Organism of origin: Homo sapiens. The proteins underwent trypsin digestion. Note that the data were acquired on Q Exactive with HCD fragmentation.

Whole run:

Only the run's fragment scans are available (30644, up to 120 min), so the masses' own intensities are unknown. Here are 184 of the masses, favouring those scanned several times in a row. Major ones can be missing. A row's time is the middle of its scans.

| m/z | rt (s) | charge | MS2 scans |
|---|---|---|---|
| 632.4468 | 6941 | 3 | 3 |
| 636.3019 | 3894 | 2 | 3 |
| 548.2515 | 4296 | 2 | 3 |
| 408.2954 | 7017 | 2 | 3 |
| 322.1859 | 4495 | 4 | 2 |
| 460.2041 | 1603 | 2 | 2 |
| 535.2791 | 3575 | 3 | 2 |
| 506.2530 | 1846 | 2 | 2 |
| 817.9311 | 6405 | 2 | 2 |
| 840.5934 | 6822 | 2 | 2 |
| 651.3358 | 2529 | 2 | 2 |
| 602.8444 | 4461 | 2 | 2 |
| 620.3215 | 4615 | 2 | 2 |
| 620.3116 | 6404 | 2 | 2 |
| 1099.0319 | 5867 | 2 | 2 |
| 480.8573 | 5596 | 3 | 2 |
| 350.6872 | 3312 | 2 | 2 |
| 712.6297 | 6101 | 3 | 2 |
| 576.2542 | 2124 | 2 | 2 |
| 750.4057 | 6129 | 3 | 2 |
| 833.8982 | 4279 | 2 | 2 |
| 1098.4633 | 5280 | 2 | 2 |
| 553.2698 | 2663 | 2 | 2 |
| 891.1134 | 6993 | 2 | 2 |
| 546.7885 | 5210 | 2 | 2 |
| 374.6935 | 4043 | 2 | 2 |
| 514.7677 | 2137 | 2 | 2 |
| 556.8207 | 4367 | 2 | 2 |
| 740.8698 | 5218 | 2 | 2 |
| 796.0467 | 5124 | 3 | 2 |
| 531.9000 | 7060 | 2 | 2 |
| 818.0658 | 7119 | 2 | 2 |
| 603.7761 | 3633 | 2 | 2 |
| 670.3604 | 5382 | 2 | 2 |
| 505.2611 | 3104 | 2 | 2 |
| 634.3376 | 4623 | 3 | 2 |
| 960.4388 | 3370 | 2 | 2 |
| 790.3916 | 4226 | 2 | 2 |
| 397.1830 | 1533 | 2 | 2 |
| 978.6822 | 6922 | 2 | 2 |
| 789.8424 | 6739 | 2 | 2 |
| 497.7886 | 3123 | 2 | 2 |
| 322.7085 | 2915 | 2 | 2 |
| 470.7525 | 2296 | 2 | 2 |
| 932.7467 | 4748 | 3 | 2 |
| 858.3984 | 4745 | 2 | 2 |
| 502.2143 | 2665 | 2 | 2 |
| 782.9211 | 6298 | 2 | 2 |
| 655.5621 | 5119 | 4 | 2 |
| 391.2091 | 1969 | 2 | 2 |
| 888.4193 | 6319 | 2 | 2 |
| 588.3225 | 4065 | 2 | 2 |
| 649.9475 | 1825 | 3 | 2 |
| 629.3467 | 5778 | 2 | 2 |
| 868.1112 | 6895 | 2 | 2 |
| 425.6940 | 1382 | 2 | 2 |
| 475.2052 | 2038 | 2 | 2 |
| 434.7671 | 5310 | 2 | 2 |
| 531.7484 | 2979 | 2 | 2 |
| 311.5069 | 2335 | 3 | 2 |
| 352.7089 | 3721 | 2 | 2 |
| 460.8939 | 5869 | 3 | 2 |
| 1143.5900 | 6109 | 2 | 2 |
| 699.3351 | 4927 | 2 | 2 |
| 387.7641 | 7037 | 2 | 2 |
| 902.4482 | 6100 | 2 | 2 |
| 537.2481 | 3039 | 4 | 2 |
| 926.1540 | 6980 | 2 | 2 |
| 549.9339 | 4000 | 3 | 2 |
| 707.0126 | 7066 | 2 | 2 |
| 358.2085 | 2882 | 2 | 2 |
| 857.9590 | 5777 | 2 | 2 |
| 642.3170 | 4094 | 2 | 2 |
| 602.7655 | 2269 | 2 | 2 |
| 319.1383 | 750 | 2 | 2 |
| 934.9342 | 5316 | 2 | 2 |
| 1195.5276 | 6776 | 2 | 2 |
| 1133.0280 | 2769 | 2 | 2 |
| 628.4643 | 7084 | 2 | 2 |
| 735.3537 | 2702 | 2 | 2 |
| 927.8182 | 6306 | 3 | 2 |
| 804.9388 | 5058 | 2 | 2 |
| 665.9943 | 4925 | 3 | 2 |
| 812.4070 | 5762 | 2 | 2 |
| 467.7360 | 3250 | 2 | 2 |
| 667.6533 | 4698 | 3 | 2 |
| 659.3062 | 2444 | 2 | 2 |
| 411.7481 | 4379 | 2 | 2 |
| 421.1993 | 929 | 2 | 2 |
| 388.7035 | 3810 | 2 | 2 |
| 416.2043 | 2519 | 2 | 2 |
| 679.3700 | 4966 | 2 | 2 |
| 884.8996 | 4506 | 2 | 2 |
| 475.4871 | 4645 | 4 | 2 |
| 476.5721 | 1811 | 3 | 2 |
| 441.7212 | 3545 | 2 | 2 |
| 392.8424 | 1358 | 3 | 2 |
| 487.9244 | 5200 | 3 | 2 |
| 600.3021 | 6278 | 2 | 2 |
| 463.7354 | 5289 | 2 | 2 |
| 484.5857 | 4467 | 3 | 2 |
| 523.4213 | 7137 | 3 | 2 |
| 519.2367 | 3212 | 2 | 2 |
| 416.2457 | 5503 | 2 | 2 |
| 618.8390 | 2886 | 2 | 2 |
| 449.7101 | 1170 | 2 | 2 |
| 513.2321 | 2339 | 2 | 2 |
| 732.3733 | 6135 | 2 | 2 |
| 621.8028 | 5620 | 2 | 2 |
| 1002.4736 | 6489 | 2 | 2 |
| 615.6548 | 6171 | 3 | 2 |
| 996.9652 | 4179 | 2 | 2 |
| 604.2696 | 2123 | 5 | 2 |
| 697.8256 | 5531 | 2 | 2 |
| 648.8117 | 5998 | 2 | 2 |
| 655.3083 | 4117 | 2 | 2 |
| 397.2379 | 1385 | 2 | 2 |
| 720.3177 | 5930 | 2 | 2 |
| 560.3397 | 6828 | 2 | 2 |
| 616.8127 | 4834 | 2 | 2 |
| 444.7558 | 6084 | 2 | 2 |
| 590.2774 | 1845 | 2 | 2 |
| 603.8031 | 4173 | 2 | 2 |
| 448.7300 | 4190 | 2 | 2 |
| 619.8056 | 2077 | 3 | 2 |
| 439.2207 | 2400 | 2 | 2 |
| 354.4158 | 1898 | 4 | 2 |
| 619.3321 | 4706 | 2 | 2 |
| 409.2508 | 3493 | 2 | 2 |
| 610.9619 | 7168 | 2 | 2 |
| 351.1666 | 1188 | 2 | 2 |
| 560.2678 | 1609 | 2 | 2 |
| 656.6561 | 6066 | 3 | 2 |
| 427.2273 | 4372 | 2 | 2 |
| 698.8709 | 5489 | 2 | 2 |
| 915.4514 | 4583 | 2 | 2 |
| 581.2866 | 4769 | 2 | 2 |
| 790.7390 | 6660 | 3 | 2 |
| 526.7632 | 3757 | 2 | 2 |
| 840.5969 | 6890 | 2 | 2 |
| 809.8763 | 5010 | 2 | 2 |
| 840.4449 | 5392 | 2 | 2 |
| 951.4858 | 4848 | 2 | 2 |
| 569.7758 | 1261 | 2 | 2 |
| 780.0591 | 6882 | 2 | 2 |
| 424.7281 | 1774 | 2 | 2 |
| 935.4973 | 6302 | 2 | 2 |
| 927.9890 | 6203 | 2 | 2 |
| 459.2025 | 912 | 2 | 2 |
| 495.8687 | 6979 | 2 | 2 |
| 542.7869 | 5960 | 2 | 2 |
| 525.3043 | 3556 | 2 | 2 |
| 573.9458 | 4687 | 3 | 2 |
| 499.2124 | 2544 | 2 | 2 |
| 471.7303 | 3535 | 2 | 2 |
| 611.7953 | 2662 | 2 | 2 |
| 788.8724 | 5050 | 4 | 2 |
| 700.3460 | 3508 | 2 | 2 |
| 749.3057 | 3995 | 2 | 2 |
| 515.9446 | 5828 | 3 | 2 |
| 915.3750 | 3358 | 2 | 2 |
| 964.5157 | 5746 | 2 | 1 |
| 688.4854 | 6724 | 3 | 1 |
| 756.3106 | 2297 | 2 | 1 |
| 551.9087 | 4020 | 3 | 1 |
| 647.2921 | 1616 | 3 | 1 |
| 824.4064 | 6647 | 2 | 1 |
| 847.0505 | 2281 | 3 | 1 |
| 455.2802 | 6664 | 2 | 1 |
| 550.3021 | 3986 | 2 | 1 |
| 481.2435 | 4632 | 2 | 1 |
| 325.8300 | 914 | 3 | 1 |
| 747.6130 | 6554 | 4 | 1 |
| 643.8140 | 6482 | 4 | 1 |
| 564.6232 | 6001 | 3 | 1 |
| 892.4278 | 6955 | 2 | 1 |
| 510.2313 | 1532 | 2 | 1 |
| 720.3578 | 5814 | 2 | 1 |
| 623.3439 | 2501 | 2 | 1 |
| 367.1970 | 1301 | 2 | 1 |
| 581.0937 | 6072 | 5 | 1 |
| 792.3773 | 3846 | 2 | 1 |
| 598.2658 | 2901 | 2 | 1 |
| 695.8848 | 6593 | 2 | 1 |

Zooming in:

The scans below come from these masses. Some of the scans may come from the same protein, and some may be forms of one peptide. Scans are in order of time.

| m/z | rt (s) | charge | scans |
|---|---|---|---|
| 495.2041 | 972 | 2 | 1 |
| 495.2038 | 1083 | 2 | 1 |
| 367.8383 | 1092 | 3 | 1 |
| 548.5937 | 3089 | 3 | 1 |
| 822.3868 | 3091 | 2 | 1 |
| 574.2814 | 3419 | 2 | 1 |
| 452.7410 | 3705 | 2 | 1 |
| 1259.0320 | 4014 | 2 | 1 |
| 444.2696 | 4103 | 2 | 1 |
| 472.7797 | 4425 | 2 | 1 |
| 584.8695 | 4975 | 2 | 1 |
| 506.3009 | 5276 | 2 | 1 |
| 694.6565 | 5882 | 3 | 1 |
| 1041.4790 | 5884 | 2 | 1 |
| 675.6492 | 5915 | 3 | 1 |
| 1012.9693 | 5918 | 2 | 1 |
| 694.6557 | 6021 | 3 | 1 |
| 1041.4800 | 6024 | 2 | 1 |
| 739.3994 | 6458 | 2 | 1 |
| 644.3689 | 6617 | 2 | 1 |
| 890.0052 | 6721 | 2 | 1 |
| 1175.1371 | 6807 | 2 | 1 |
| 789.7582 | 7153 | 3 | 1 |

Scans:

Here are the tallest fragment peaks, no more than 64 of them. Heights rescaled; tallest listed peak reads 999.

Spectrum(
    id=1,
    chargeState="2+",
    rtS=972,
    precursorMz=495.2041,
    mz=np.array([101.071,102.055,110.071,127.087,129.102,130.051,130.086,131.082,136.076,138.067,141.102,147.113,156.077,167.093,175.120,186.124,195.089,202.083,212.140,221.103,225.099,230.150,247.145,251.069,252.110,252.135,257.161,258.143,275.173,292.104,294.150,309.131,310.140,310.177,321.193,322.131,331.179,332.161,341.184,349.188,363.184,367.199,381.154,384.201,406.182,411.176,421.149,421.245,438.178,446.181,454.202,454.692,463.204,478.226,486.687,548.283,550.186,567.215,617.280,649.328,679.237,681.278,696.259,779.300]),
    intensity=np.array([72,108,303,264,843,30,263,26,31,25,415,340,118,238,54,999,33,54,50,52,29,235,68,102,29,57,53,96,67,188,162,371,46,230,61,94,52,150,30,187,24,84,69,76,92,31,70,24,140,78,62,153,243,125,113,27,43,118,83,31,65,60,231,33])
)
Candidate sequences:
- NH(cam)EEEM(ox)K | about even
- (cam)-NHEEEM(ox)K | less likely
Protein: Keratin, type I cytoskeletal 10 (KRT10, P13645) (or a close relative), if the peptide is right
Labelled peaks for the first candidate: {"y(1) +K": 147.113, "y(2) +M(ox)": 294.150, "y(5) +EEE": 681.278, "b(2) +NH(cam)": 309.131, "b(3) +E": 438.178, "b(4) +E": 567.215, "b(5) +E": 696.259, "y(1)-H2O": 129.102, "y(1)-NH3": 130.086, "y(2)-CH4SO": 230.150, "y(5)-CH4SO": 617.280, "b(2)-NH3": 292.104, "b(3)-NH3": 421.149, "b(4)-NH3": 550.186, "b(5)-NH3": 679.237, "b(6)-CH4SO": 779.300, "prec-CH4SO++": 463.204, "prec-NH3++": 486.687, "immonium E": 102.055, "immonium H": 110.071}

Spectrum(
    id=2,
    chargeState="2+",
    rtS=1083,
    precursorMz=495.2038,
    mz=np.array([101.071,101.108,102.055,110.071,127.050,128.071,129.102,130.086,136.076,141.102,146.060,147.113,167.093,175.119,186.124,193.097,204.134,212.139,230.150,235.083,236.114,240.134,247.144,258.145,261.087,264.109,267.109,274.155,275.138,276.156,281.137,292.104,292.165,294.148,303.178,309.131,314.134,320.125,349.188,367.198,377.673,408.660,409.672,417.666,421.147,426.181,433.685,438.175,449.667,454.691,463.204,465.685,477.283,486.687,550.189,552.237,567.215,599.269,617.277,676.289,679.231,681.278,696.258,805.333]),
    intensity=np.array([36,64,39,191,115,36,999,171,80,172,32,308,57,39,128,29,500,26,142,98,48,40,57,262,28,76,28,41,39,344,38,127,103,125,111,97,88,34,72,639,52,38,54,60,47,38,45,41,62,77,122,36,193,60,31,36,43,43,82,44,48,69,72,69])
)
Candidate sequences:
- (cam)-NHEEEM(ox)K | highly likely
Protein: Keratin, type I cytoskeletal 10 (KRT10, P13645) (or a close relative)
Labelled peaks: {"y(1) +K": 147.113, "y(2) +M(ox)": 294.148, "y(4) +EE": 552.237, "y(5) +E": 681.278, "y(6)++ +H": 409.672, "b(2) +(cam)-NH": 309.131, "b(3) +E": 438.175, "b(4) +E": 567.215, "b(5) +E": 696.258, "y(1)-H2O": 129.102, "y(1)-NH3": 130.086, "y(2)-CH4SO": 230.150, "y(5)-CH4SO": 617.277, "y(6)-CH4SO++": 377.673, "b(2)-NH3": 292.104, "b(3)-NH3": 421.147, "b(4)-NH3": 550.189, "b(5)-NH3": 679.231, "a(2)": 281.137, "prec-CH4SO++": 463.204, "prec-NH3++": 486.687, "immonium K": 101.108, "immonium E": 102.055, "immonium H": 110.071}

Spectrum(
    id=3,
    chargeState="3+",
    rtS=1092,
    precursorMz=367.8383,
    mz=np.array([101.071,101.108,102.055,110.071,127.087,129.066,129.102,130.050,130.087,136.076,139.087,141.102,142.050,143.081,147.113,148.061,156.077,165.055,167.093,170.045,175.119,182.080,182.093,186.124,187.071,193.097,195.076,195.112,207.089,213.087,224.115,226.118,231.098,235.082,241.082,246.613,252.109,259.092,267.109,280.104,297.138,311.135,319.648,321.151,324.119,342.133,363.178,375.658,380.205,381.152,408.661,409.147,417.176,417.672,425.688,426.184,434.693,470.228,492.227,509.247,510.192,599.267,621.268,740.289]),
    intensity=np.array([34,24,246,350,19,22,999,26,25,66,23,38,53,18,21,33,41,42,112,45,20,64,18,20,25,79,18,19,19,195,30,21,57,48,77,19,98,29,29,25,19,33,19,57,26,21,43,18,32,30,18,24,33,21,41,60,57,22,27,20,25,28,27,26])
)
Candidate sequences: no confident match

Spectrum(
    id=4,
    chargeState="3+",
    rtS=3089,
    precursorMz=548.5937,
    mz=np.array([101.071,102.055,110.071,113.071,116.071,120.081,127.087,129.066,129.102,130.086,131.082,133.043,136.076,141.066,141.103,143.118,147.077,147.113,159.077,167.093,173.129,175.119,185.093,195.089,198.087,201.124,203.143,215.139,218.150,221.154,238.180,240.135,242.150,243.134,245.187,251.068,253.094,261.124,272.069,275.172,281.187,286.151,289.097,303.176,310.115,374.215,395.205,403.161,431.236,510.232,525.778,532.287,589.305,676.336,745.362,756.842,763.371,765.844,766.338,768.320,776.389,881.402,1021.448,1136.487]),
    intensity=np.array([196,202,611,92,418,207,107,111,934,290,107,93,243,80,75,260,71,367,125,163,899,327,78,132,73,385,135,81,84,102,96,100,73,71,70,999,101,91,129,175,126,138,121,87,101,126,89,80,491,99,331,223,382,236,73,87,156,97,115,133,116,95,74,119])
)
Candidate sequences:
- ISLGHDEESSGTGAQR | almost certain
Protein: N-fatty-acyl-amino acid synthase/hydrolase PM20D1 (PM20D1, Q6GTS8)
Labelled peaks: {"y(1) +R": 175.119, "y(2) +Q": 303.176, "y(3) +A": 374.215, "y(4) +G": 431.236, "y(5) +T": 532.287, "y(6) +G": 589.305, "y(7) +S": 676.336, "y(8) +S": 763.371, "y(10) +EE": 1021.448, "y(11) +D": 1136.487, "y(15)++": 765.844, "b(2) +IS": 201.124, "b(8)": 881.402, "y(2)-NH3": 286.151, "y(8)-H2O": 745.362, "y(15)-H2O++": 756.842, "a(2)": 173.129, "internal GHD": 310.115, "internal SLGH": 395.205, "immonium Q": 101.071, "immonium E": 102.055, "immonium H": 110.071}

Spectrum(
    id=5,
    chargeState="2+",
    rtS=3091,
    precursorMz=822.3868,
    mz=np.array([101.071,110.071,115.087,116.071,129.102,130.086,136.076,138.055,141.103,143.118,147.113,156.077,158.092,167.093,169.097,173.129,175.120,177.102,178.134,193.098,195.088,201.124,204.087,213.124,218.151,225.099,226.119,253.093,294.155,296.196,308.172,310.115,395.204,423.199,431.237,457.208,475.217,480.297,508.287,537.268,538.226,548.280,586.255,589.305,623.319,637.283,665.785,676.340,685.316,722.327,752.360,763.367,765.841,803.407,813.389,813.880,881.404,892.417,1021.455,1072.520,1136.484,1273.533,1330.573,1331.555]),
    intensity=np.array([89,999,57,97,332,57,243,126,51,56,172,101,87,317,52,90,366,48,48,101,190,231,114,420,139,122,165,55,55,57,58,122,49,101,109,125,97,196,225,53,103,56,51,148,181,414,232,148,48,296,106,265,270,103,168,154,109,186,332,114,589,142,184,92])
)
The same neutral mass as scan 4, in a different charge state and at about the same time. The peaks in common include that scan's y(1), y(4), y(6), y(7), y(8), y(10), y(11) and y(15)++.
Candidate sequences:
- ISLGHDEESSGTGAQR | almost certain
Protein: N-fatty-acyl-amino acid synthase/hydrolase PM20D1 (PM20D1, Q6GTS8)
Labelled peaks: {"y(1) +R": 175.120, "y(4) +GAQ": 431.237, "y(6) +GT": 589.305, "y(7) +S": 676.340, "y(8) +S": 763.367, "y(9) +E": 892.417, "y(10) +E": 1021.455, "y(11) +D": 1136.484, "y(12) +H": 1273.533, "y(12)++": 637.283, "y(13) +G": 1330.573, "y(13)++": 665.785, "y(14)++ +L": 722.327, "y(15)++ +S": 765.841, "b(2) +IS": 201.124, "b(5) +LGH": 508.287, "b(6) +D": 623.319, "b(7) +E": 752.360, "b(8) +E": 881.404, "y(1)-NH3": 158.092, "b(3)-H2O": 296.196, "a(2)": 173.129, "a(5)": 480.297, "prec-H2O++": 813.389, "prec-NH3++": 813.880, "internal GH-CO": 167.093, "internal GH": 195.088, "internal HD-CO": 225.099, "internal HD": 253.093, "internal LGH": 308.172, "internal GHD": 310.115, "internal SLGH": 395.204, "internal LGHD": 423.199, "immonium Q": 101.071, "immonium H": 110.071}

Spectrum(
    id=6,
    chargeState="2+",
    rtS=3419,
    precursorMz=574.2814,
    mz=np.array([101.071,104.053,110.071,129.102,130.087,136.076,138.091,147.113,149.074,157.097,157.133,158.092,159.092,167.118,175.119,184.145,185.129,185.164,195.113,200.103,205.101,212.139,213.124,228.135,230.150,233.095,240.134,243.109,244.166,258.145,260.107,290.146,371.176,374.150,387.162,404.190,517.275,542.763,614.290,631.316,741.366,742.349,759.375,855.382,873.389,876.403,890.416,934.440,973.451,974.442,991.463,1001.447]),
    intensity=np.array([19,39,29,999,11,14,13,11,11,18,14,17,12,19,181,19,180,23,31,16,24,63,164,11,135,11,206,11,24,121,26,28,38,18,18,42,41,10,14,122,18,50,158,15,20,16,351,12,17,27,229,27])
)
Candidate sequences:
- (cam)-VTMQNLNDR | highly likely
Protein: Keratin, type I cytoskeletal 10 (KRT10, P13645) (or a close relative)
Labelled peaks: {"y(1) +R": 175.119, "y(2) +D": 290.146, "y(3) +N": 404.190, "y(4) +L": 517.275, "y(5) +N": 631.316, "y(6) +Q": 759.375, "y(7) +M": 890.416, "y(8) +T": 991.463, "b(1) +(cam)-V": 157.097, "b(2) +T": 258.145, "y(1)-NH3": 158.092, "y(3)-NH3": 387.162, "y(5)-NH3": 614.290, "y(6)-H2O": 741.366, "y(6)-NH3": 742.349, "y(7)-NH3": 873.389, "y(8)-NH3": 974.442, "b(2)-H2O": 240.134, "b(3)-H2O": 371.176, "a(1)": 129.102, "a(2)": 230.150, "internal TM-CO": 205.101, "internal NL": 228.135, "internal TM": 233.095, "internal QN": 243.109, "internal MQ": 260.107, "internal MQN": 374.150, "immonium Q": 101.071, "immonium M": 104.053}

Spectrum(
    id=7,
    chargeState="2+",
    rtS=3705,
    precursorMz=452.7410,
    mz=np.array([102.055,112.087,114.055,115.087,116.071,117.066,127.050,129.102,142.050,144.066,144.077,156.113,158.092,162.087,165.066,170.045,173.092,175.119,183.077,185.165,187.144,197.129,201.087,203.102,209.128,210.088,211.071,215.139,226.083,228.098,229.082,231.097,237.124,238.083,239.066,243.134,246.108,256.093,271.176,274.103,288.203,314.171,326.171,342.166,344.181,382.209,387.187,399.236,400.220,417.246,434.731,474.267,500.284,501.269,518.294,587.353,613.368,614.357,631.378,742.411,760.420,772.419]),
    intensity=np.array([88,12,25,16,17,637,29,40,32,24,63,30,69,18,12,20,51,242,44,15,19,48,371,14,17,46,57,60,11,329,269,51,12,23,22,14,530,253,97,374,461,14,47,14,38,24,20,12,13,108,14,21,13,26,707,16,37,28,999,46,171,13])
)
Candidate sequences:
- (cam)-SEITELR | highly likely
Protein: Keratin, type I cytoskeletal 10 (KRT10, P13645) (or a close relative)
Labelled peaks: {"y(1) +R": 175.119, "y(2) +L": 288.203, "y(3) +E": 417.246, "y(4) +T": 518.294, "y(5) +I": 631.378, "y(6) +E": 760.420, "b(2) +(cam)-SE": 274.103, "b(3) +I": 387.187, "y(1)-NH3": 158.092, "y(2)-NH3": 271.176, "y(3)-H2O": 399.236, "y(3)-NH3": 400.220, "y(4)-H2O": 500.284, "y(4)-NH3": 501.269, "y(5)-H2O": 613.368, "y(5)-NH3": 614.357, "y(6)-H2O": 742.411, "b(2)-H2O": 256.093, "a(1)": 117.066, "a(2)": 246.108, "internal IT-CO": 187.144, "internal IT-H2O": 197.129, "internal TE-CO": 203.102, "internal IT": 215.139, "internal TE": 231.097, "internal EI": 243.134, "internal EIT-H2O": 326.171, "internal EIT": 344.181, "immonium E": 102.055, "immonium R-NH3": 112.087}

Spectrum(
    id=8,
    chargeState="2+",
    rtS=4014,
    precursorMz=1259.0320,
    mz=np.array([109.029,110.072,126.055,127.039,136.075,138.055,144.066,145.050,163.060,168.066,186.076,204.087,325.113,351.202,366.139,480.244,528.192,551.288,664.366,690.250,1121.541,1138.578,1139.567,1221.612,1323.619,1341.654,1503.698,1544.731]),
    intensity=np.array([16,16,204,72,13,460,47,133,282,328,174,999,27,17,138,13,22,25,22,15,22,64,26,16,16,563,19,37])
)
Candidate sequences:
- SN(HexNAc2Hex6)TTALAEFGK | highly likely
Protein: N-fatty-acyl-amino acid synthase/hydrolase PM20D1 (PM20D1, Q6GTS8)
Labelled peaks: {"y(3) +FGK": 351.202, "y(4) +E": 480.244, "y(5) +A": 551.288, "y(6) +L": 664.366, "oxonium HexNAc fragment": 138.055, "oxonium HexNAc fragment": 144.066, "oxonium HexNAc-2H2O": 168.066, "oxonium HexNAc-H2O": 186.076, "oxonium HexNAc": 204.087, "oxonium HexHexNAc": 366.139, "oxonium Hex2HexNAc": 528.192, "Y0": 1138.578, "Y1": 1341.654, "Y2": 1544.731}

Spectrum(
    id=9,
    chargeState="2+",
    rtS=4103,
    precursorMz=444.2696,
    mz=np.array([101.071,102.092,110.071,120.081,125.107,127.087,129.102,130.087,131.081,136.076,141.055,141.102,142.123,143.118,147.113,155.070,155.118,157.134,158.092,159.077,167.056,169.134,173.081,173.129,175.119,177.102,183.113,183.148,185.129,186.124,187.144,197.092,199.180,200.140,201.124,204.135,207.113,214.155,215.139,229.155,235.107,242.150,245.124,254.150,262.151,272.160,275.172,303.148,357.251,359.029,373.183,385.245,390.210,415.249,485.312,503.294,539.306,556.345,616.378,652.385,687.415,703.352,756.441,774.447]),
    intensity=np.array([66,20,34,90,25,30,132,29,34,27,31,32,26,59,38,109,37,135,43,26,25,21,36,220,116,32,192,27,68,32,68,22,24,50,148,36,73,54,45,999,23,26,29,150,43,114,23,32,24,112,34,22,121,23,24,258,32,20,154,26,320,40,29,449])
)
Candidate sequences:
- ISALLQSR | almost certain
Protein: N-fatty-acyl-amino acid synthase/hydrolase PM20D1 (PM20D1, Q6GTS8)
Labelled peaks: {"y(1) +R": 175.119, "y(2) +S": 262.151, "y(3) +Q": 390.210, "y(4) +L": 503.294, "y(5) +L": 616.378, "y(6) +A": 687.415, "y(7) +S": 774.447, "b(2) +IS": 201.124, "b(3) +A": 272.160, "b(4) +L": 385.245, "y(1)-NH3": 158.092, "y(2)-NH3": 245.124, "y(3)-NH3": 373.183, "y(7)-H2O": 756.441, "b(2)-H2O": 183.113, "b(3)-H2O": 254.150, "a(2)": 173.129, "a(4)": 357.251, "internal SA-CO": 131.081, "internal AL-CO": 157.134, "internal SA": 159.077, "internal AL": 185.129, "internal LQ-CO": 214.155, "internal LQ": 242.150, "immonium Q": 101.071}

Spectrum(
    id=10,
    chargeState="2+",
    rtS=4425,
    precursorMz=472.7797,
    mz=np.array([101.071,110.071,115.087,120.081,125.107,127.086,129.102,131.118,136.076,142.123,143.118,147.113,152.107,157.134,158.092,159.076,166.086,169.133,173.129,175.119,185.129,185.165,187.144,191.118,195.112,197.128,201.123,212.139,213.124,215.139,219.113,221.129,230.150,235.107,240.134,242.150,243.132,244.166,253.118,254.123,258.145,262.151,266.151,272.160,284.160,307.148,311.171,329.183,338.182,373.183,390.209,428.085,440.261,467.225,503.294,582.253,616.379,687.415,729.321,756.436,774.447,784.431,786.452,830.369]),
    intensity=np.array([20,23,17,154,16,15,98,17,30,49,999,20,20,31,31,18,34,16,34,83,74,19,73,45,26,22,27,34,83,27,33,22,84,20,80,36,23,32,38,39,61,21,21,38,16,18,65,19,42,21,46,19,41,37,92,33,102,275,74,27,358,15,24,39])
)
Compared with scan 9, this peptide measures about 57.02 Da heavier. The peaks in common include scan 9's y(1), y(2), y(3), y(4), y(5), y(6) and y(7). Moved by the same mass: that scan's b(2) to 258.145, b(3) to 329.183.
Candidate sequences:
- (cam)-ISALLQSR | highly likely
Protein: N-fatty-acyl-amino acid synthase/hydrolase PM20D1 (PM20D1, Q6GTS8)
Labelled peaks: {"y(1) +R": 175.119, "y(2) +S": 262.151, "y(3) +Q": 390.209, "y(4) +L": 503.294, "y(5) +L": 616.379, "y(6) +A": 687.415, "y(7) +S": 774.447, "b(2) +(cam)-IS": 258.145, "b(3) +A": 329.183, "y(1)-NH3": 158.092, "y(3)-NH3": 373.183, "y(7)-H2O": 756.436, "b(2)-H2O": 240.134, "b(3)-H2O": 311.171, "a(1)": 143.118, "a(2)": 230.150, "internal AL-CO": 157.134, "internal SA": 159.076, "internal AL": 185.129, "internal LQ": 242.150, "internal SAL": 272.160, "immonium Q": 101.071}

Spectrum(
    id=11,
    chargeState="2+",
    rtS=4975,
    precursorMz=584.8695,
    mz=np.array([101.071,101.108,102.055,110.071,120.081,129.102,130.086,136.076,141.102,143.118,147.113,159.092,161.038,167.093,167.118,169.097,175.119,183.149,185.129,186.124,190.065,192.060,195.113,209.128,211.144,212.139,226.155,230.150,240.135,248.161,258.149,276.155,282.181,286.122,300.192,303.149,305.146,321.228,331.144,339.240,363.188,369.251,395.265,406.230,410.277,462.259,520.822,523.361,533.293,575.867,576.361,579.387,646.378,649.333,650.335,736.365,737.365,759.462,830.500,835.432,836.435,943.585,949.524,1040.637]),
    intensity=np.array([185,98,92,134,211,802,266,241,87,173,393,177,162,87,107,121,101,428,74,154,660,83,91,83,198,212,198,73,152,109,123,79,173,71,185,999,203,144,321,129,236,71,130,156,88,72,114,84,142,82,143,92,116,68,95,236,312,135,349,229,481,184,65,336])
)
Candidate sequences:
- KPIALIAVSEK | almost certain
Protein: N-fatty-acyl-amino acid synthase/hydrolase PM20D1 (PM20D1, Q6GTS8)
Labelled peaks: {"y(1) +K": 147.113, "y(2) +E": 276.155, "y(3) +S": 363.188, "y(4) +V": 462.259, "y(5) +A": 533.293, "y(6) +I": 646.378, "y(7) +L": 759.462, "y(8) +A": 830.500, "y(9) +I": 943.585, "y(10) +P": 1040.637, "y(10)++": 520.822, "b(2) +KP": 226.155, "b(3) +I": 339.240, "b(4) +A": 410.277, "b(5) +L": 523.361, "y(1)-H2O": 129.102, "y(1)-NH3": 130.086, "b(2)-NH3": 209.128, "b(3)-H2O": 321.228, "b(8)-NH3++": 395.265, "a(1)": 101.108, "prec-H2O++": 575.867, "prec-NH3++": 576.361, "internal PIA": 282.181, "internal ALIA": 369.251, "internal PIALIA": 579.387, "immonium E": 102.055}

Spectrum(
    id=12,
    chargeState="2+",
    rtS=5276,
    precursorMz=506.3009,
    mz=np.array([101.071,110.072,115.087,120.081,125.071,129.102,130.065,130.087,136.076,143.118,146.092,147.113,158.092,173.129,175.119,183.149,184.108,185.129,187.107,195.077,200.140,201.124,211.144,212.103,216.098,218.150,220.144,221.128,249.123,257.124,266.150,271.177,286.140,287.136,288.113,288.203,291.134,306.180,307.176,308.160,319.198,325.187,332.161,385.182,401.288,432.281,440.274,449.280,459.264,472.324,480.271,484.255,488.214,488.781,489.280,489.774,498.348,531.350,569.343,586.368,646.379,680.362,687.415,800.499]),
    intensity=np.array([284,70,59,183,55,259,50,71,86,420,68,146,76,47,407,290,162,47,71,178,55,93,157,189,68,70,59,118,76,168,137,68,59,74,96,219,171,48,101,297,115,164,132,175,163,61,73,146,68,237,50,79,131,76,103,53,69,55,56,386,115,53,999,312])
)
Candidate sequences:
- NPLTNAIIR | almost certain
Protein: N-fatty-acyl-amino acid synthase/hydrolase PM20D1 (PM20D1, Q6GTS8)
Labelled peaks: {"y(1) +R": 175.119, "y(2) +I": 288.203, "y(3) +I": 401.288, "y(4) +A": 472.324, "y(5) +N": 586.368, "y(6) +T": 687.415, "y(7) +L": 800.499, "y(8)++ +P": 449.280, "b(2) +NP": 212.103, "b(3) +L": 325.187, "y(1)-NH3": 158.092, "y(2)-NH3": 271.177, "y(5)-NH3": 569.343, "y(8)-H2O++": 440.274, "b(2)-NH3": 195.077, "b(3)-H2O": 307.176, "b(3)-NH3": 308.160, "a(2)": 184.108, "internal PL-CO": 183.149, "internal AI": 185.129, "internal PL": 211.144, "internal TN": 216.098, "internal TNA": 287.136}

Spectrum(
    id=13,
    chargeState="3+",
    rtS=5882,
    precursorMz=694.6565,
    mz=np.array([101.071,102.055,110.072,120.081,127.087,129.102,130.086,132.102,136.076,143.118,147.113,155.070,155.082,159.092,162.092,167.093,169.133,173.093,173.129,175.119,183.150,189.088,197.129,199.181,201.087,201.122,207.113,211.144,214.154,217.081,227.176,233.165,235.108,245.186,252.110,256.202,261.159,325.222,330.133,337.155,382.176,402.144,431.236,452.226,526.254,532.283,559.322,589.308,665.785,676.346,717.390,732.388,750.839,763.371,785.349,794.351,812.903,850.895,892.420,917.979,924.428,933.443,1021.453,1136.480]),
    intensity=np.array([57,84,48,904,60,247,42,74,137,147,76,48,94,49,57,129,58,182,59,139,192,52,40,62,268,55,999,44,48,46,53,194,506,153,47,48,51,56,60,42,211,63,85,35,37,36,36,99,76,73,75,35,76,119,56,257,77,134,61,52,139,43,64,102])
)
Relative to scan 4, this peptide measures about 438.19 Da heavier. Shared peaks include that scan's y(1), y(4), y(5), y(6), y(8), y(10) and y(11).
Candidate sequences:
- SFFISLGH(cam)DEESSGTGAQR | more likely than not
Protein: N-fatty-acyl-amino acid synthase/hydrolase PM20D1 (PM20D1, Q6GTS8), if the peptide is right
Labelled peaks: {"y(1) +R": 175.119, "y(4) +GAQ": 431.236, "y(5) +T": 532.283, "y(6) +G": 589.308, "y(8) +SS": 763.371, "y(9) +E": 892.420, "y(10) +E": 1021.453, "y(11) +D": 1136.480, "y(12)++ +H(cam)": 665.785, "y(14)++ +LG": 750.839, "y(15)++ +S": 794.351, "y(16)++ +I": 850.895, "y(17)++ +F": 924.428, "b(2) +SF": 235.108, "b(3) +F": 382.176, "y(15)-H2O++": 785.349, "a(2)": 207.113, "internal IS-CO": 173.129, "internal ES-CO": 189.088, "internal IS": 201.122, "internal ES": 217.081, "internal FI-CO": 233.165, "internal GH(cam)": 252.110, "internal FI": 261.159, "internal SLGH(cam)": 452.226, "immonium Q": 101.071, "immonium E": 102.055, "immonium H": 110.072, "immonium F": 120.081}

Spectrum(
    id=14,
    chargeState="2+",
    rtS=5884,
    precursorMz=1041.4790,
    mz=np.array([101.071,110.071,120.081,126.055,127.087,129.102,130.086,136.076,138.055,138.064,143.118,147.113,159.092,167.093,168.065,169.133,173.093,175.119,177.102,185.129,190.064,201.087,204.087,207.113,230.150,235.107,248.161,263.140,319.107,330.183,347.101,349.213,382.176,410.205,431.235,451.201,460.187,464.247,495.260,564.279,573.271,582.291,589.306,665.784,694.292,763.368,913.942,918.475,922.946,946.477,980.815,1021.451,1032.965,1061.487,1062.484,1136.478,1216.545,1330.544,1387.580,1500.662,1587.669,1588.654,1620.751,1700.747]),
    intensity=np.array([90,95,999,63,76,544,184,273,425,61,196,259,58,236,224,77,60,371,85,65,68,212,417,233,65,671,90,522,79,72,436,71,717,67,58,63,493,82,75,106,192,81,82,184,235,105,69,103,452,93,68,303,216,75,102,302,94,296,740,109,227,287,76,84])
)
Relative to scan 4, this peptide measures about 438.18 Da heavier. Recurring here: that scan's y(1), y(4), y(6), y(8), y(10) and y(11).
Candidate sequences:
- SFFISLGH(cam)DEESSGTGAQR | highly likely
Protein: N-fatty-acyl-amino acid synthase/hydrolase PM20D1 (PM20D1, Q6GTS8)
Labelled peaks: {"y(1) +R": 175.119, "y(4) +GAQ": 431.235, "y(6) +GT": 589.306, "y(8) +SS": 763.368, "y(10) +EE": 1021.451, "y(11) +D": 1136.478, "y(12)++ +H(cam)": 665.784, "y(13) +G": 1387.580, "y(13)++": 694.292, "y(14) +L": 1500.662, "b(2) +SF": 235.107, "b(3) +F": 382.176, "b(4) +I": 495.260, "b(5) +S": 582.291, "b(8) +LGH(cam)": 946.477, "b(5)-H2O": 564.279, "a(2)": 207.113, "a(8)": 918.475, "prec-NH3++": 1032.965, "immonium Q": 101.071, "immonium H": 110.071, "immonium F": 120.081}

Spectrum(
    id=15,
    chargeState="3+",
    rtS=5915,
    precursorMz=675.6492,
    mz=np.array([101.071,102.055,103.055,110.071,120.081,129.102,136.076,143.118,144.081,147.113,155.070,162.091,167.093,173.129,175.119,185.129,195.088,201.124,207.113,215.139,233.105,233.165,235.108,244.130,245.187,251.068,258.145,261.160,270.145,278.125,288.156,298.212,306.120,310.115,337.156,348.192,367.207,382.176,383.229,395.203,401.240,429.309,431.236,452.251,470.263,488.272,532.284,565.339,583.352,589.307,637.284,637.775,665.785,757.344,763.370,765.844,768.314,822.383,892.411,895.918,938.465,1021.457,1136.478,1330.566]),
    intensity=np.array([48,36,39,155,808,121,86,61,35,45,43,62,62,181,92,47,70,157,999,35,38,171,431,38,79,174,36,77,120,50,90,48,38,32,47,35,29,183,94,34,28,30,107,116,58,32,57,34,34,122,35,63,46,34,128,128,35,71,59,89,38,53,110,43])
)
Relative to scan 14, this peptide measures about 57.02 Da lighter. Recurring here: that scan's b(2), b(3), y(1), y(4), y(6), y(8), y(10) and y(11). Moved by the same mass, divided by the ion's charge: scan 14's y(13) to 1330.566, y(13)++ to 665.785.
Candidate sequences:
- SFFISLGHDEESSGTGAQR | almost certain
Protein: N-fatty-acyl-amino acid synthase/hydrolase PM20D1 (PM20D1, Q6GTS8)
Labelled peaks: {"y(1) +R": 175.119, "y(4) +GAQ": 431.236, "y(5) +T": 532.284, "y(6) +G": 589.307, "y(8) +SS": 763.370, "y(9) +E": 892.411, "y(10) +E": 1021.457, "y(11) +D": 1136.478, "y(13) +GH": 1330.566, "y(13)++": 665.785, "y(15)++ +SL": 765.844, "y(16)++ +I": 822.383, "y(17)++ +F": 895.918, "b(2) +SF": 235.108, "b(3) +F": 382.176, "a(2)": 207.113, "internal GH-CO": 167.093, "internal IS-CO": 173.129, "internal GH": 195.088, "internal IS": 201.124, "internal FI-CO": 233.165, "internal SLG": 258.145, "internal FI": 261.160, "internal GHD": 310.115, "internal FIS": 348.192, "internal SLGH": 395.203, "immonium Q": 101.071, "immonium E": 102.055, "immonium H": 110.071, "immonium F": 120.081}

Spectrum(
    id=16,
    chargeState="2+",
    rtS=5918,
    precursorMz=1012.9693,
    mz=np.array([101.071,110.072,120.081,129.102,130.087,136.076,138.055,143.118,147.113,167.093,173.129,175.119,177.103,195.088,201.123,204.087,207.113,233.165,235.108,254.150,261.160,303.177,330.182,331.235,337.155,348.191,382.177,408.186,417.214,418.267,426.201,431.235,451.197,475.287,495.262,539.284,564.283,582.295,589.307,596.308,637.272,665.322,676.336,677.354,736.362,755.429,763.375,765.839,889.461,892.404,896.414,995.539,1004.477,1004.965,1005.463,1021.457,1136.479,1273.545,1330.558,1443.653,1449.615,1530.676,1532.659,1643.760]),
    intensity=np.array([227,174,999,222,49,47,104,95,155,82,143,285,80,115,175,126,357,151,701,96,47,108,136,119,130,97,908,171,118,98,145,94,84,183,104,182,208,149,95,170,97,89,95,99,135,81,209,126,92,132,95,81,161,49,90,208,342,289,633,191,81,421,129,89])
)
The same neutral mass as scan 15, at another charge and at about the same time. Shared peaks include that scan's y(4), y(6), y(8), y(9), y(10), y(11), y(13) and y(15)++.
Candidate sequences:
- SFFISLGHDEESSGTGAQR | almost certain
Protein: N-fatty-acyl-amino acid synthase/hydrolase PM20D1 (PM20D1, Q6GTS8)
Labelled peaks: {"y(1) +R": 175.119, "y(2) +Q": 303.177, "y(4) +GA": 431.235, "y(6) +GT": 589.307, "y(7) +S": 676.336, "y(8) +S": 763.375, "y(9) +E": 892.404, "y(10) +E": 1021.457, "y(11) +D": 1136.479, "y(12) +H": 1273.545, "y(12)++": 637.272, "y(13) +G": 1330.558, "y(14) +L": 1443.653, "y(15) +S": 1530.676, "y(15)++": 765.839, "y(16) +I": 1643.760, "b(2) +SF": 235.108, "b(3) +F": 382.177, "b(4) +I": 495.262, "b(5) +S": 582.295, "b(8) +LGH": 889.461, "b(9) +D": 1004.477, "b(5)-H2O": 564.283, "b(6)-H2O": 677.354, "a(2)": 207.113, "internal GH-CO": 167.093, "internal IS-CO": 173.129, "internal GH": 195.088, "internal IS": 201.123, "internal FI-CO": 233.165, "internal FI": 261.160, "internal FIS-H2O": 330.182, "internal FIS": 348.191, "immonium Q": 101.071, "immonium H": 110.072, "immonium F": 120.081}

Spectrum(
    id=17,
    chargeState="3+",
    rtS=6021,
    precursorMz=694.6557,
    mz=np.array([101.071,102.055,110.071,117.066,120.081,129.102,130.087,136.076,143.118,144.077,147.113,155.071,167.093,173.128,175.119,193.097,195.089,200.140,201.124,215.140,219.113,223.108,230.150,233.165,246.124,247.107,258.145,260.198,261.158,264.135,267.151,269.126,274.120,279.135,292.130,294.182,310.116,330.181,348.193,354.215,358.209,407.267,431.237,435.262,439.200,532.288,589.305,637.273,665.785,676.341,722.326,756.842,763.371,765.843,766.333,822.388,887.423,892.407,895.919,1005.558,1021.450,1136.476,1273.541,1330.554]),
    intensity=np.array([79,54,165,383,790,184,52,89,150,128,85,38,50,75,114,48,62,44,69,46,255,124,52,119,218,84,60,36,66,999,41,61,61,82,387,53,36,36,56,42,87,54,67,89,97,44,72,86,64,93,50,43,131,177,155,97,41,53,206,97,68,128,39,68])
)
The same neutral mass as scan 14, at another charge, but 2 min later. A modification may sit on another residue here, which would move the fragments between the two sites. Shared peaks include that scan's y(1), y(4), y(6), y(8), y(10) and y(11).
Candidate sequences:
- (cam)-SFFISLGHDEESSGTGAQR | more likely than not
Protein: N-fatty-acyl-amino acid synthase/hydrolase PM20D1 (PM20D1, Q6GTS8), if the peptide is right
Labelled peaks: {"y(1) +R": 175.119, "y(4) +GAQ": 431.237, "y(5) +T": 532.288, "y(6) +G": 589.305, "y(7) +S": 676.341, "y(8) +S": 763.371, "y(9) +E": 892.407, "y(10) +E": 1021.450, "y(11) +D": 1136.476, "y(12) +H": 1273.541, "y(12)++": 637.273, "y(13) +G": 1330.554, "y(13)++": 665.785, "y(14)++ +L": 722.326, "y(15)++ +S": 765.843, "y(16)++ +I": 822.388, "y(17)++ +F": 895.919, "b(2) +(cam)-SF": 292.130, "b(3) +F": 439.200, "y(15)-H2O++": 756.842, "b(2)-H2O": 274.120, "a(1)": 117.066, "a(2)": 264.135, "internal GH-CO": 167.093, "internal IS-CO": 173.128, "internal GH": 195.089, "internal IS": 201.124, "internal FI-CO": 233.165, "internal SLG": 258.145, "internal FI": 261.158, "internal GHD": 310.116, "internal FIS-H2O": 330.181, "internal FIS": 348.193, "immonium Q": 101.071, "immonium E": 102.055, "immonium H": 110.071, "immonium F": 120.081}

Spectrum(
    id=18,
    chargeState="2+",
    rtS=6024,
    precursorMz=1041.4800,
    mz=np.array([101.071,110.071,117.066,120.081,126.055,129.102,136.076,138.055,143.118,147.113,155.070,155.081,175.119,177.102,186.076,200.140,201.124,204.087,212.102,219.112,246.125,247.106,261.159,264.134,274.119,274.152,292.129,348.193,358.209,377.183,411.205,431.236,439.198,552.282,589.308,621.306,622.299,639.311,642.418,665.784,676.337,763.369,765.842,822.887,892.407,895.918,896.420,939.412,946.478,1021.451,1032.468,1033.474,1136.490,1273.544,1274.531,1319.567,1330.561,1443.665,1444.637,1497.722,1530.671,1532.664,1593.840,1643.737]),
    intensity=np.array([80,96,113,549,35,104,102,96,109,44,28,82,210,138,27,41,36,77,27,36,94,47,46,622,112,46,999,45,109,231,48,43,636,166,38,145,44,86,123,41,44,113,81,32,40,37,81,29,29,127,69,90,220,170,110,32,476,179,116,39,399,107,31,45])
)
Same precursor as scan 14, but 2 min later. A modification may sit on another residue here, which would move the fragments between the two sites. Recurring here: scan 14's b(8), y(1), y(4), y(6), y(8), y(10) and y(11).
Candidate sequences:
- (cam)-SFFISLGHDEESSGTGAQR | more likely than not
Protein: N-fatty-acyl-amino acid synthase/hydrolase PM20D1 (PM20D1, Q6GTS8), if the peptide is right
Labelled peaks: {"y(1) +R": 175.119, "y(4) +GAQ": 431.236, "y(6) +GT": 589.308, "y(7) +S": 676.337, "y(8) +S": 763.369, "y(9) +E": 892.407, "y(10) +E": 1021.451, "y(11) +D": 1136.490, "y(12) +H": 1273.544, "y(13) +G": 1330.561, "y(13)++": 665.784, "y(15) +SL": 1530.671, "y(15)++": 765.842, "y(17)++ +FI": 895.918, "b(2) +(cam)-SF": 292.129, "b(3) +F": 439.198, "b(4) +I": 552.282, "b(5) +S": 639.311, "b(8) +LGH": 946.478, "b(2)-H2O": 274.119, "b(5)-H2O": 621.306, "b(14)-H2O": 1532.664, "a(1)": 117.066, "a(2)": 264.134, "a(3)": 411.205, "prec-H2O++": 1032.468, "internal IS": 201.124, "internal FI": 261.159, "internal FIS": 348.193, "immonium Q": 101.071, "immonium H": 110.071, "immonium F": 120.081}

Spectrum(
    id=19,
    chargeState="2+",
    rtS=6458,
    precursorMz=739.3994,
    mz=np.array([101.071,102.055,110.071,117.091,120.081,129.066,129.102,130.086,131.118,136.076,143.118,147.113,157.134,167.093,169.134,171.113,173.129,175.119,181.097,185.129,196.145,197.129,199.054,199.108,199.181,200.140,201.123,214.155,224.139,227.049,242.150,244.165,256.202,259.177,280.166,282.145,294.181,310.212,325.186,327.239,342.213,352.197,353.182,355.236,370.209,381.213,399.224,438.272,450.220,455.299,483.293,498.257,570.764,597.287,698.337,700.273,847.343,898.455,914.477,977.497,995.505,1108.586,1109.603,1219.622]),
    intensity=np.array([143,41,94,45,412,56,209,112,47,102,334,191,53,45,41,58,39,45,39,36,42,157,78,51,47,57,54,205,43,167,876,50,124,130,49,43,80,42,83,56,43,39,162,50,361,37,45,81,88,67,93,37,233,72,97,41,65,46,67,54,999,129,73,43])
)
Candidate sequences:
- GAIQIPTVTFSSEK | almost certain
Protein: N-fatty-acyl-amino acid synthase/hydrolase PM20D1 (PM20D1, Q6GTS8)
Labelled peaks: {"y(1) +K": 147.113, "y(4) +SSE": 450.220, "y(5) +F": 597.287, "y(6) +T": 698.337, "y(8) +TV": 898.455, "y(9) +P": 995.505, "y(9)++": 498.257, "y(10) +I": 1108.586, "b(2) +GA": 129.066, "b(3) +I": 242.150, "b(4) +Q": 370.209, "b(5) +I": 483.293, "y(1)-H2O": 129.102, "y(1)-NH3": 130.086, "y(9)-H2O": 977.497, "y(11)-NH3": 1219.622, "b(3)-H2O": 224.139, "b(4)-H2O": 352.197, "b(4)-NH3": 353.182, "a(2)": 101.071, "a(3)": 214.155, "a(4)": 342.213, "a(5)": 455.299, "internal AI-CO": 157.134, "internal PT-CO": 171.113, "internal TV-CO": 173.129, "internal PT-H2O": 181.097, "internal AI": 185.129, "internal PT": 199.108, "internal TV": 201.123, "internal IQI": 355.236, "internal PTVT": 399.224, "immonium E": 102.055, "immonium F": 120.081}

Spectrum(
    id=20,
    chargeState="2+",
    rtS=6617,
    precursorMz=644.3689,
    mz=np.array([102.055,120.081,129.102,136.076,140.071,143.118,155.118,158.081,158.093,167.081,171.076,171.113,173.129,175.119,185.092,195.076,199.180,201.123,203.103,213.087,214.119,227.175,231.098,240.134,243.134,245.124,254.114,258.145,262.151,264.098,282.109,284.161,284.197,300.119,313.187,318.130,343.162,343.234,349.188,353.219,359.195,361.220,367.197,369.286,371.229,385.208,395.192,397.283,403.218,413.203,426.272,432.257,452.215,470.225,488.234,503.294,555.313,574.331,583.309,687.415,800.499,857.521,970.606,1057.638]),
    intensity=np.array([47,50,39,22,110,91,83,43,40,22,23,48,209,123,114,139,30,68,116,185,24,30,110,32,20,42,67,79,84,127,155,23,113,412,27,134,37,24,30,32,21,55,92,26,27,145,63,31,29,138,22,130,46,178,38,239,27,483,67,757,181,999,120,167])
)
Candidate sequences:
- ETSIGILAAAVSR | almost certain
Protein: N-fatty-acyl-amino acid synthase/hydrolase PM20D1 (PM20D1, Q6GTS8)
Labelled peaks: {"y(1) +R": 175.119, "y(2) +S": 262.151, "y(3) +V": 361.220, "y(4) +A": 432.257, "y(5) +A": 503.294, "y(6) +A": 574.331, "y(7) +L": 687.415, "y(8) +I": 800.499, "y(9) +G": 857.521, "y(10) +I": 970.606, "y(11) +S": 1057.638, "b(2) +ET": 231.098, "b(3) +S": 318.130, "b(5) +IG": 488.234, "y(1)-NH3": 158.093, "y(2)-NH3": 245.124, "b(2)-H2O": 213.087, "b(3)-H2O": 300.119, "b(4)-H2O": 413.203, "b(5)-H2O": 470.225, "b(6)-H2O": 583.309, "a(1)": 102.055, "a(2)": 203.103, "internal IG-CO": 143.118, "internal IG": 171.113, "internal SI-CO": 173.129, "internal IL-CO": 199.180, "internal SI": 201.123, "internal AAA": 214.119, "internal IL": 227.175, "internal SIG-H2O": 240.134, "internal SIG": 258.145, "internal IGI": 284.197, "internal AAAV": 313.187, "internal TSIG": 359.195, "internal SIGI": 371.229, "internal IGIL": 397.283}

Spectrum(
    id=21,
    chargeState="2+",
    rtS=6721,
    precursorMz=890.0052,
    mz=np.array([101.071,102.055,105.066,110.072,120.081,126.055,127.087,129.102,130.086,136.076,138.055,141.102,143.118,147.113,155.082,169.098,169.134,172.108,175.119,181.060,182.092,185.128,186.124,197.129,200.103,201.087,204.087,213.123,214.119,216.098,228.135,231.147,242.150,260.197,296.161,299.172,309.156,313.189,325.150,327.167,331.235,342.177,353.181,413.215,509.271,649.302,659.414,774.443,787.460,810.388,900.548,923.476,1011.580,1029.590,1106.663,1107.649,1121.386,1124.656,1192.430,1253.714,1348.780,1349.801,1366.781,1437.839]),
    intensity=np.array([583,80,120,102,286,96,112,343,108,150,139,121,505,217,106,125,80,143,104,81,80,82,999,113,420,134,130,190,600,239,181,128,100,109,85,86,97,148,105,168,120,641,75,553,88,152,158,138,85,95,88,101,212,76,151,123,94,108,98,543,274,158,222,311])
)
Candidate sequences:
- NVQALEIE(-h2o)LQSQLALK | more likely than not
- NVQALE(-h2o)IELQSQLALK | less likely
Protein: Keratin, type I cytoskeletal 10 (KRT10, P13645) (or a close relative)
Labelled peaks for the first candidate: {"y(1) +K": 147.113, "y(2) +L": 260.197, "y(3) +A": 331.235, "y(6) +SQL": 659.414, "y(7) +Q": 787.460, "y(8) +L": 900.548, "y(9) +E(-h2o)": 1011.580, "y(10) +I": 1124.656, "y(11) +E": 1253.714, "y(12) +L": 1366.781, "y(13) +A": 1437.839, "b(2) +NV": 214.119, "b(3) +Q": 342.177, "b(4) +A": 413.215, "y(1)-H2O": 129.102, "y(1)-NH3": 130.086, "y(10)-H2O": 1106.663, "y(10)-NH3": 1107.649, "y(12)-H2O": 1348.780, "y(14)-H2O++": 774.443, "b(3)-NH3": 325.150, "b(5)-NH3": 509.271, "a(2)": 186.124, "internal QA-CO": 172.108, "internal AL": 185.128, "internal QA": 200.103, "internal QS": 216.098, "internal VQ": 228.135, "internal LQ": 242.150, "internal VQA": 299.172, "internal QAL": 313.189, "internal E(-h2o)LQ": 353.181, "immonium Q": 101.071, "immonium E": 102.055}

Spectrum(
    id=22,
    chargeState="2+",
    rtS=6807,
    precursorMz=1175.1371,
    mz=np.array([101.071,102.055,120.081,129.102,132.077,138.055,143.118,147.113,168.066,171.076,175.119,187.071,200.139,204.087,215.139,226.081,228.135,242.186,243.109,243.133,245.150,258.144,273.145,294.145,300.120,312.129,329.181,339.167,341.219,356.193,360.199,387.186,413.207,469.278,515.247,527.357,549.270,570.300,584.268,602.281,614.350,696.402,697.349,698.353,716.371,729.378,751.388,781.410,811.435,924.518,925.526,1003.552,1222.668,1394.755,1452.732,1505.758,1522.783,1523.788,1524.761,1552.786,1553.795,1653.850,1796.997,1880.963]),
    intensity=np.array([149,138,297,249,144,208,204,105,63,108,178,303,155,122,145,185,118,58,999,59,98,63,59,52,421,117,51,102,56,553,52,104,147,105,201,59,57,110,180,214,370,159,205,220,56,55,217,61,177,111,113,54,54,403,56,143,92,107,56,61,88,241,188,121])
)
Candidate sequences:
- NQILNLTTDNANILLQID(-h2o)NAR | highly likely
Protein: Keratin, type I cytoskeletal 10 (KRT10, P13645) (or a close relative)
Labelled peaks: {"y(1) +R": 175.119, "y(3) +NA": 360.199, "y(5) +ID(-h2o)": 570.300, "y(6) +Q": 698.353, "y(7) +L": 811.435, "y(8) +L": 924.518, "y(11) +ANI": 1222.668, "y(14) +TDN": 1552.786, "y(15) +T": 1653.850, "y(17) +NL": 1880.963, "b(2) +NQ": 243.109, "b(3) +I": 356.193, "b(4) +L": 469.278, "b(6) +NL": 696.402, "b(2)-NH3": 226.081, "b(3)-NH3": 339.167, "internal NLT": 329.181, "internal ILN": 341.219, "immonium Q": 101.071, "y(8) isotope": 925.526, "y(14) isotope": 1553.795}

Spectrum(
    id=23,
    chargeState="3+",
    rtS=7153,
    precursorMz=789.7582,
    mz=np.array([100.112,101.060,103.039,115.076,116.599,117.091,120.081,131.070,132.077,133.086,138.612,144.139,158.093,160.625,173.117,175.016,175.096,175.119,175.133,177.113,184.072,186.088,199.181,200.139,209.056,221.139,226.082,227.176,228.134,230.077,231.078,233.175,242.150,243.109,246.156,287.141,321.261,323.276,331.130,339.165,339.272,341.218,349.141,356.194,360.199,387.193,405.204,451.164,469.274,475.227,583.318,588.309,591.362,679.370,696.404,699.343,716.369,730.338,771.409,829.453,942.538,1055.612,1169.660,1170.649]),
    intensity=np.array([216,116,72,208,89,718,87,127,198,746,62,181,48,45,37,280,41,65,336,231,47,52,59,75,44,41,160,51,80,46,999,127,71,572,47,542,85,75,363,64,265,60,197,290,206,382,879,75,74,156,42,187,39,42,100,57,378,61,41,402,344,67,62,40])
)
Against scan 22, the neutral mass is about 17.99 Da heavier. The peaks in common include that scan's b(2), b(3), b(4), b(6), y(1) and y(3).
Candidate sequences:
- NQILNLTTDNANILLQIDNAR | almost certain
Protein: Keratin, type I cytoskeletal 10 (KRT10, P13645) (or a close relative)
Labelled peaks: {"y(1) +R": 175.119, "y(2) +A": 246.156, "y(3) +N": 360.199, "y(4) +D": 475.227, "y(5) +I": 588.309, "y(6) +Q": 716.369, "y(7) +L": 829.453, "y(8) +L": 942.538, "y(9) +I": 1055.612, "y(10) +N": 1169.660, "b(2) +NQ": 243.109, "b(3) +I": 356.194, "b(4) +L": 469.274, "b(5) +N": 583.318, "b(6) +L": 696.404, "y(1)-NH3": 158.093, "y(6)-NH3": 699.343, "b(2)-NH3": 226.082, "b(3)-NH3": 339.165, "internal ILN": 341.218}

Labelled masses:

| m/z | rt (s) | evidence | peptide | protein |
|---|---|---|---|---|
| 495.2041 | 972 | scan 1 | NH(cam)EEEM(ox)K (only a guess) | KRT10 (or a close relative), if the peptide is right |
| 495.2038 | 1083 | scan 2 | (cam)-NHEEEM(ox)K | KRT10 (or a close relative) |
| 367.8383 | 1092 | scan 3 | not assigned | - |
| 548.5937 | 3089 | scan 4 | ISLGHDEESSGTGAQR | PM20D1 |
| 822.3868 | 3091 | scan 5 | ISLGHDEESSGTGAQR | PM20D1 |
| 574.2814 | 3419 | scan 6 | (cam)-VTMQNLNDR | KRT10 (or a close relative) |
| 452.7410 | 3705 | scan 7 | (cam)-SEITELR | KRT10 (or a close relative) |
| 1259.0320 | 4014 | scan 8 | SN(HexNAc2Hex6)TTALAEFGK | PM20D1 |
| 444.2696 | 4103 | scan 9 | ISALLQSR | PM20D1 |
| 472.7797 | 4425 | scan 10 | (cam)-ISALLQSR | PM20D1 |
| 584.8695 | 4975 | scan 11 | KPIALIAVSEK | PM20D1 |
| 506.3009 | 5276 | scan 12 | NPLTNAIIR | PM20D1 |
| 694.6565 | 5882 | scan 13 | SFFISLGH(cam)DEESSGTGAQR (uncertain) | PM20D1, if the peptide is right |
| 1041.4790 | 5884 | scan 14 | SFFISLGH(cam)DEESSGTGAQR | PM20D1 |
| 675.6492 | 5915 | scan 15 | SFFISLGHDEESSGTGAQR | PM20D1 |
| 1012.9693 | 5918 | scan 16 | SFFISLGHDEESSGTGAQR | PM20D1 |
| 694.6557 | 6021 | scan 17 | (cam)-SFFISLGHDEESSGTGAQR (uncertain) | PM20D1, if the peptide is right |
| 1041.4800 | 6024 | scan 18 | (cam)-SFFISLGHDEESSGTGAQR (uncertain) | PM20D1, if the peptide is right |
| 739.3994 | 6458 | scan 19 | GAIQIPTVTFSSEK | PM20D1 |
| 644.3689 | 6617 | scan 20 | ETSIGILAAAVSR | PM20D1 |
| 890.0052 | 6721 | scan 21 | NVQALEIE(-h2o)LQSQLALK (site uncertain) | KRT10 (or a close relative) |
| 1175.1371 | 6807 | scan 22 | NQILNLTTDNANILLQID(-h2o)NAR | KRT10 (or a close relative) |
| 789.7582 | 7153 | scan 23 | NQILNLTTDNANILLQIDNAR | KRT10 (or a close relative) |

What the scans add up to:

- Scans 2, 6, 7, 21, 22 and 23: 5 peptides of Keratin, type I cytoskeletal 10 (KRT10, P13645). These scans cover residues 148-156, 208-228, 286-292, 363-369 and 371-386 of its 584 residues. 3 of the peptides could also come from a close relative. Scan 1 may belong here too.
- Scans 4, 5, 8, 9, 10, 11, 12, 14, 15, 16, 19 and 20: 8 peptides of N-fatty-acyl-amino acid synthase/hydrolase PM20D1 (PM20D1, Q6GTS8). These scans cover residues 57-81, 182-208, 232-242, 264-276 and 327-335 of its 502 residues. Scans 13, 17 and 18 may belong here too.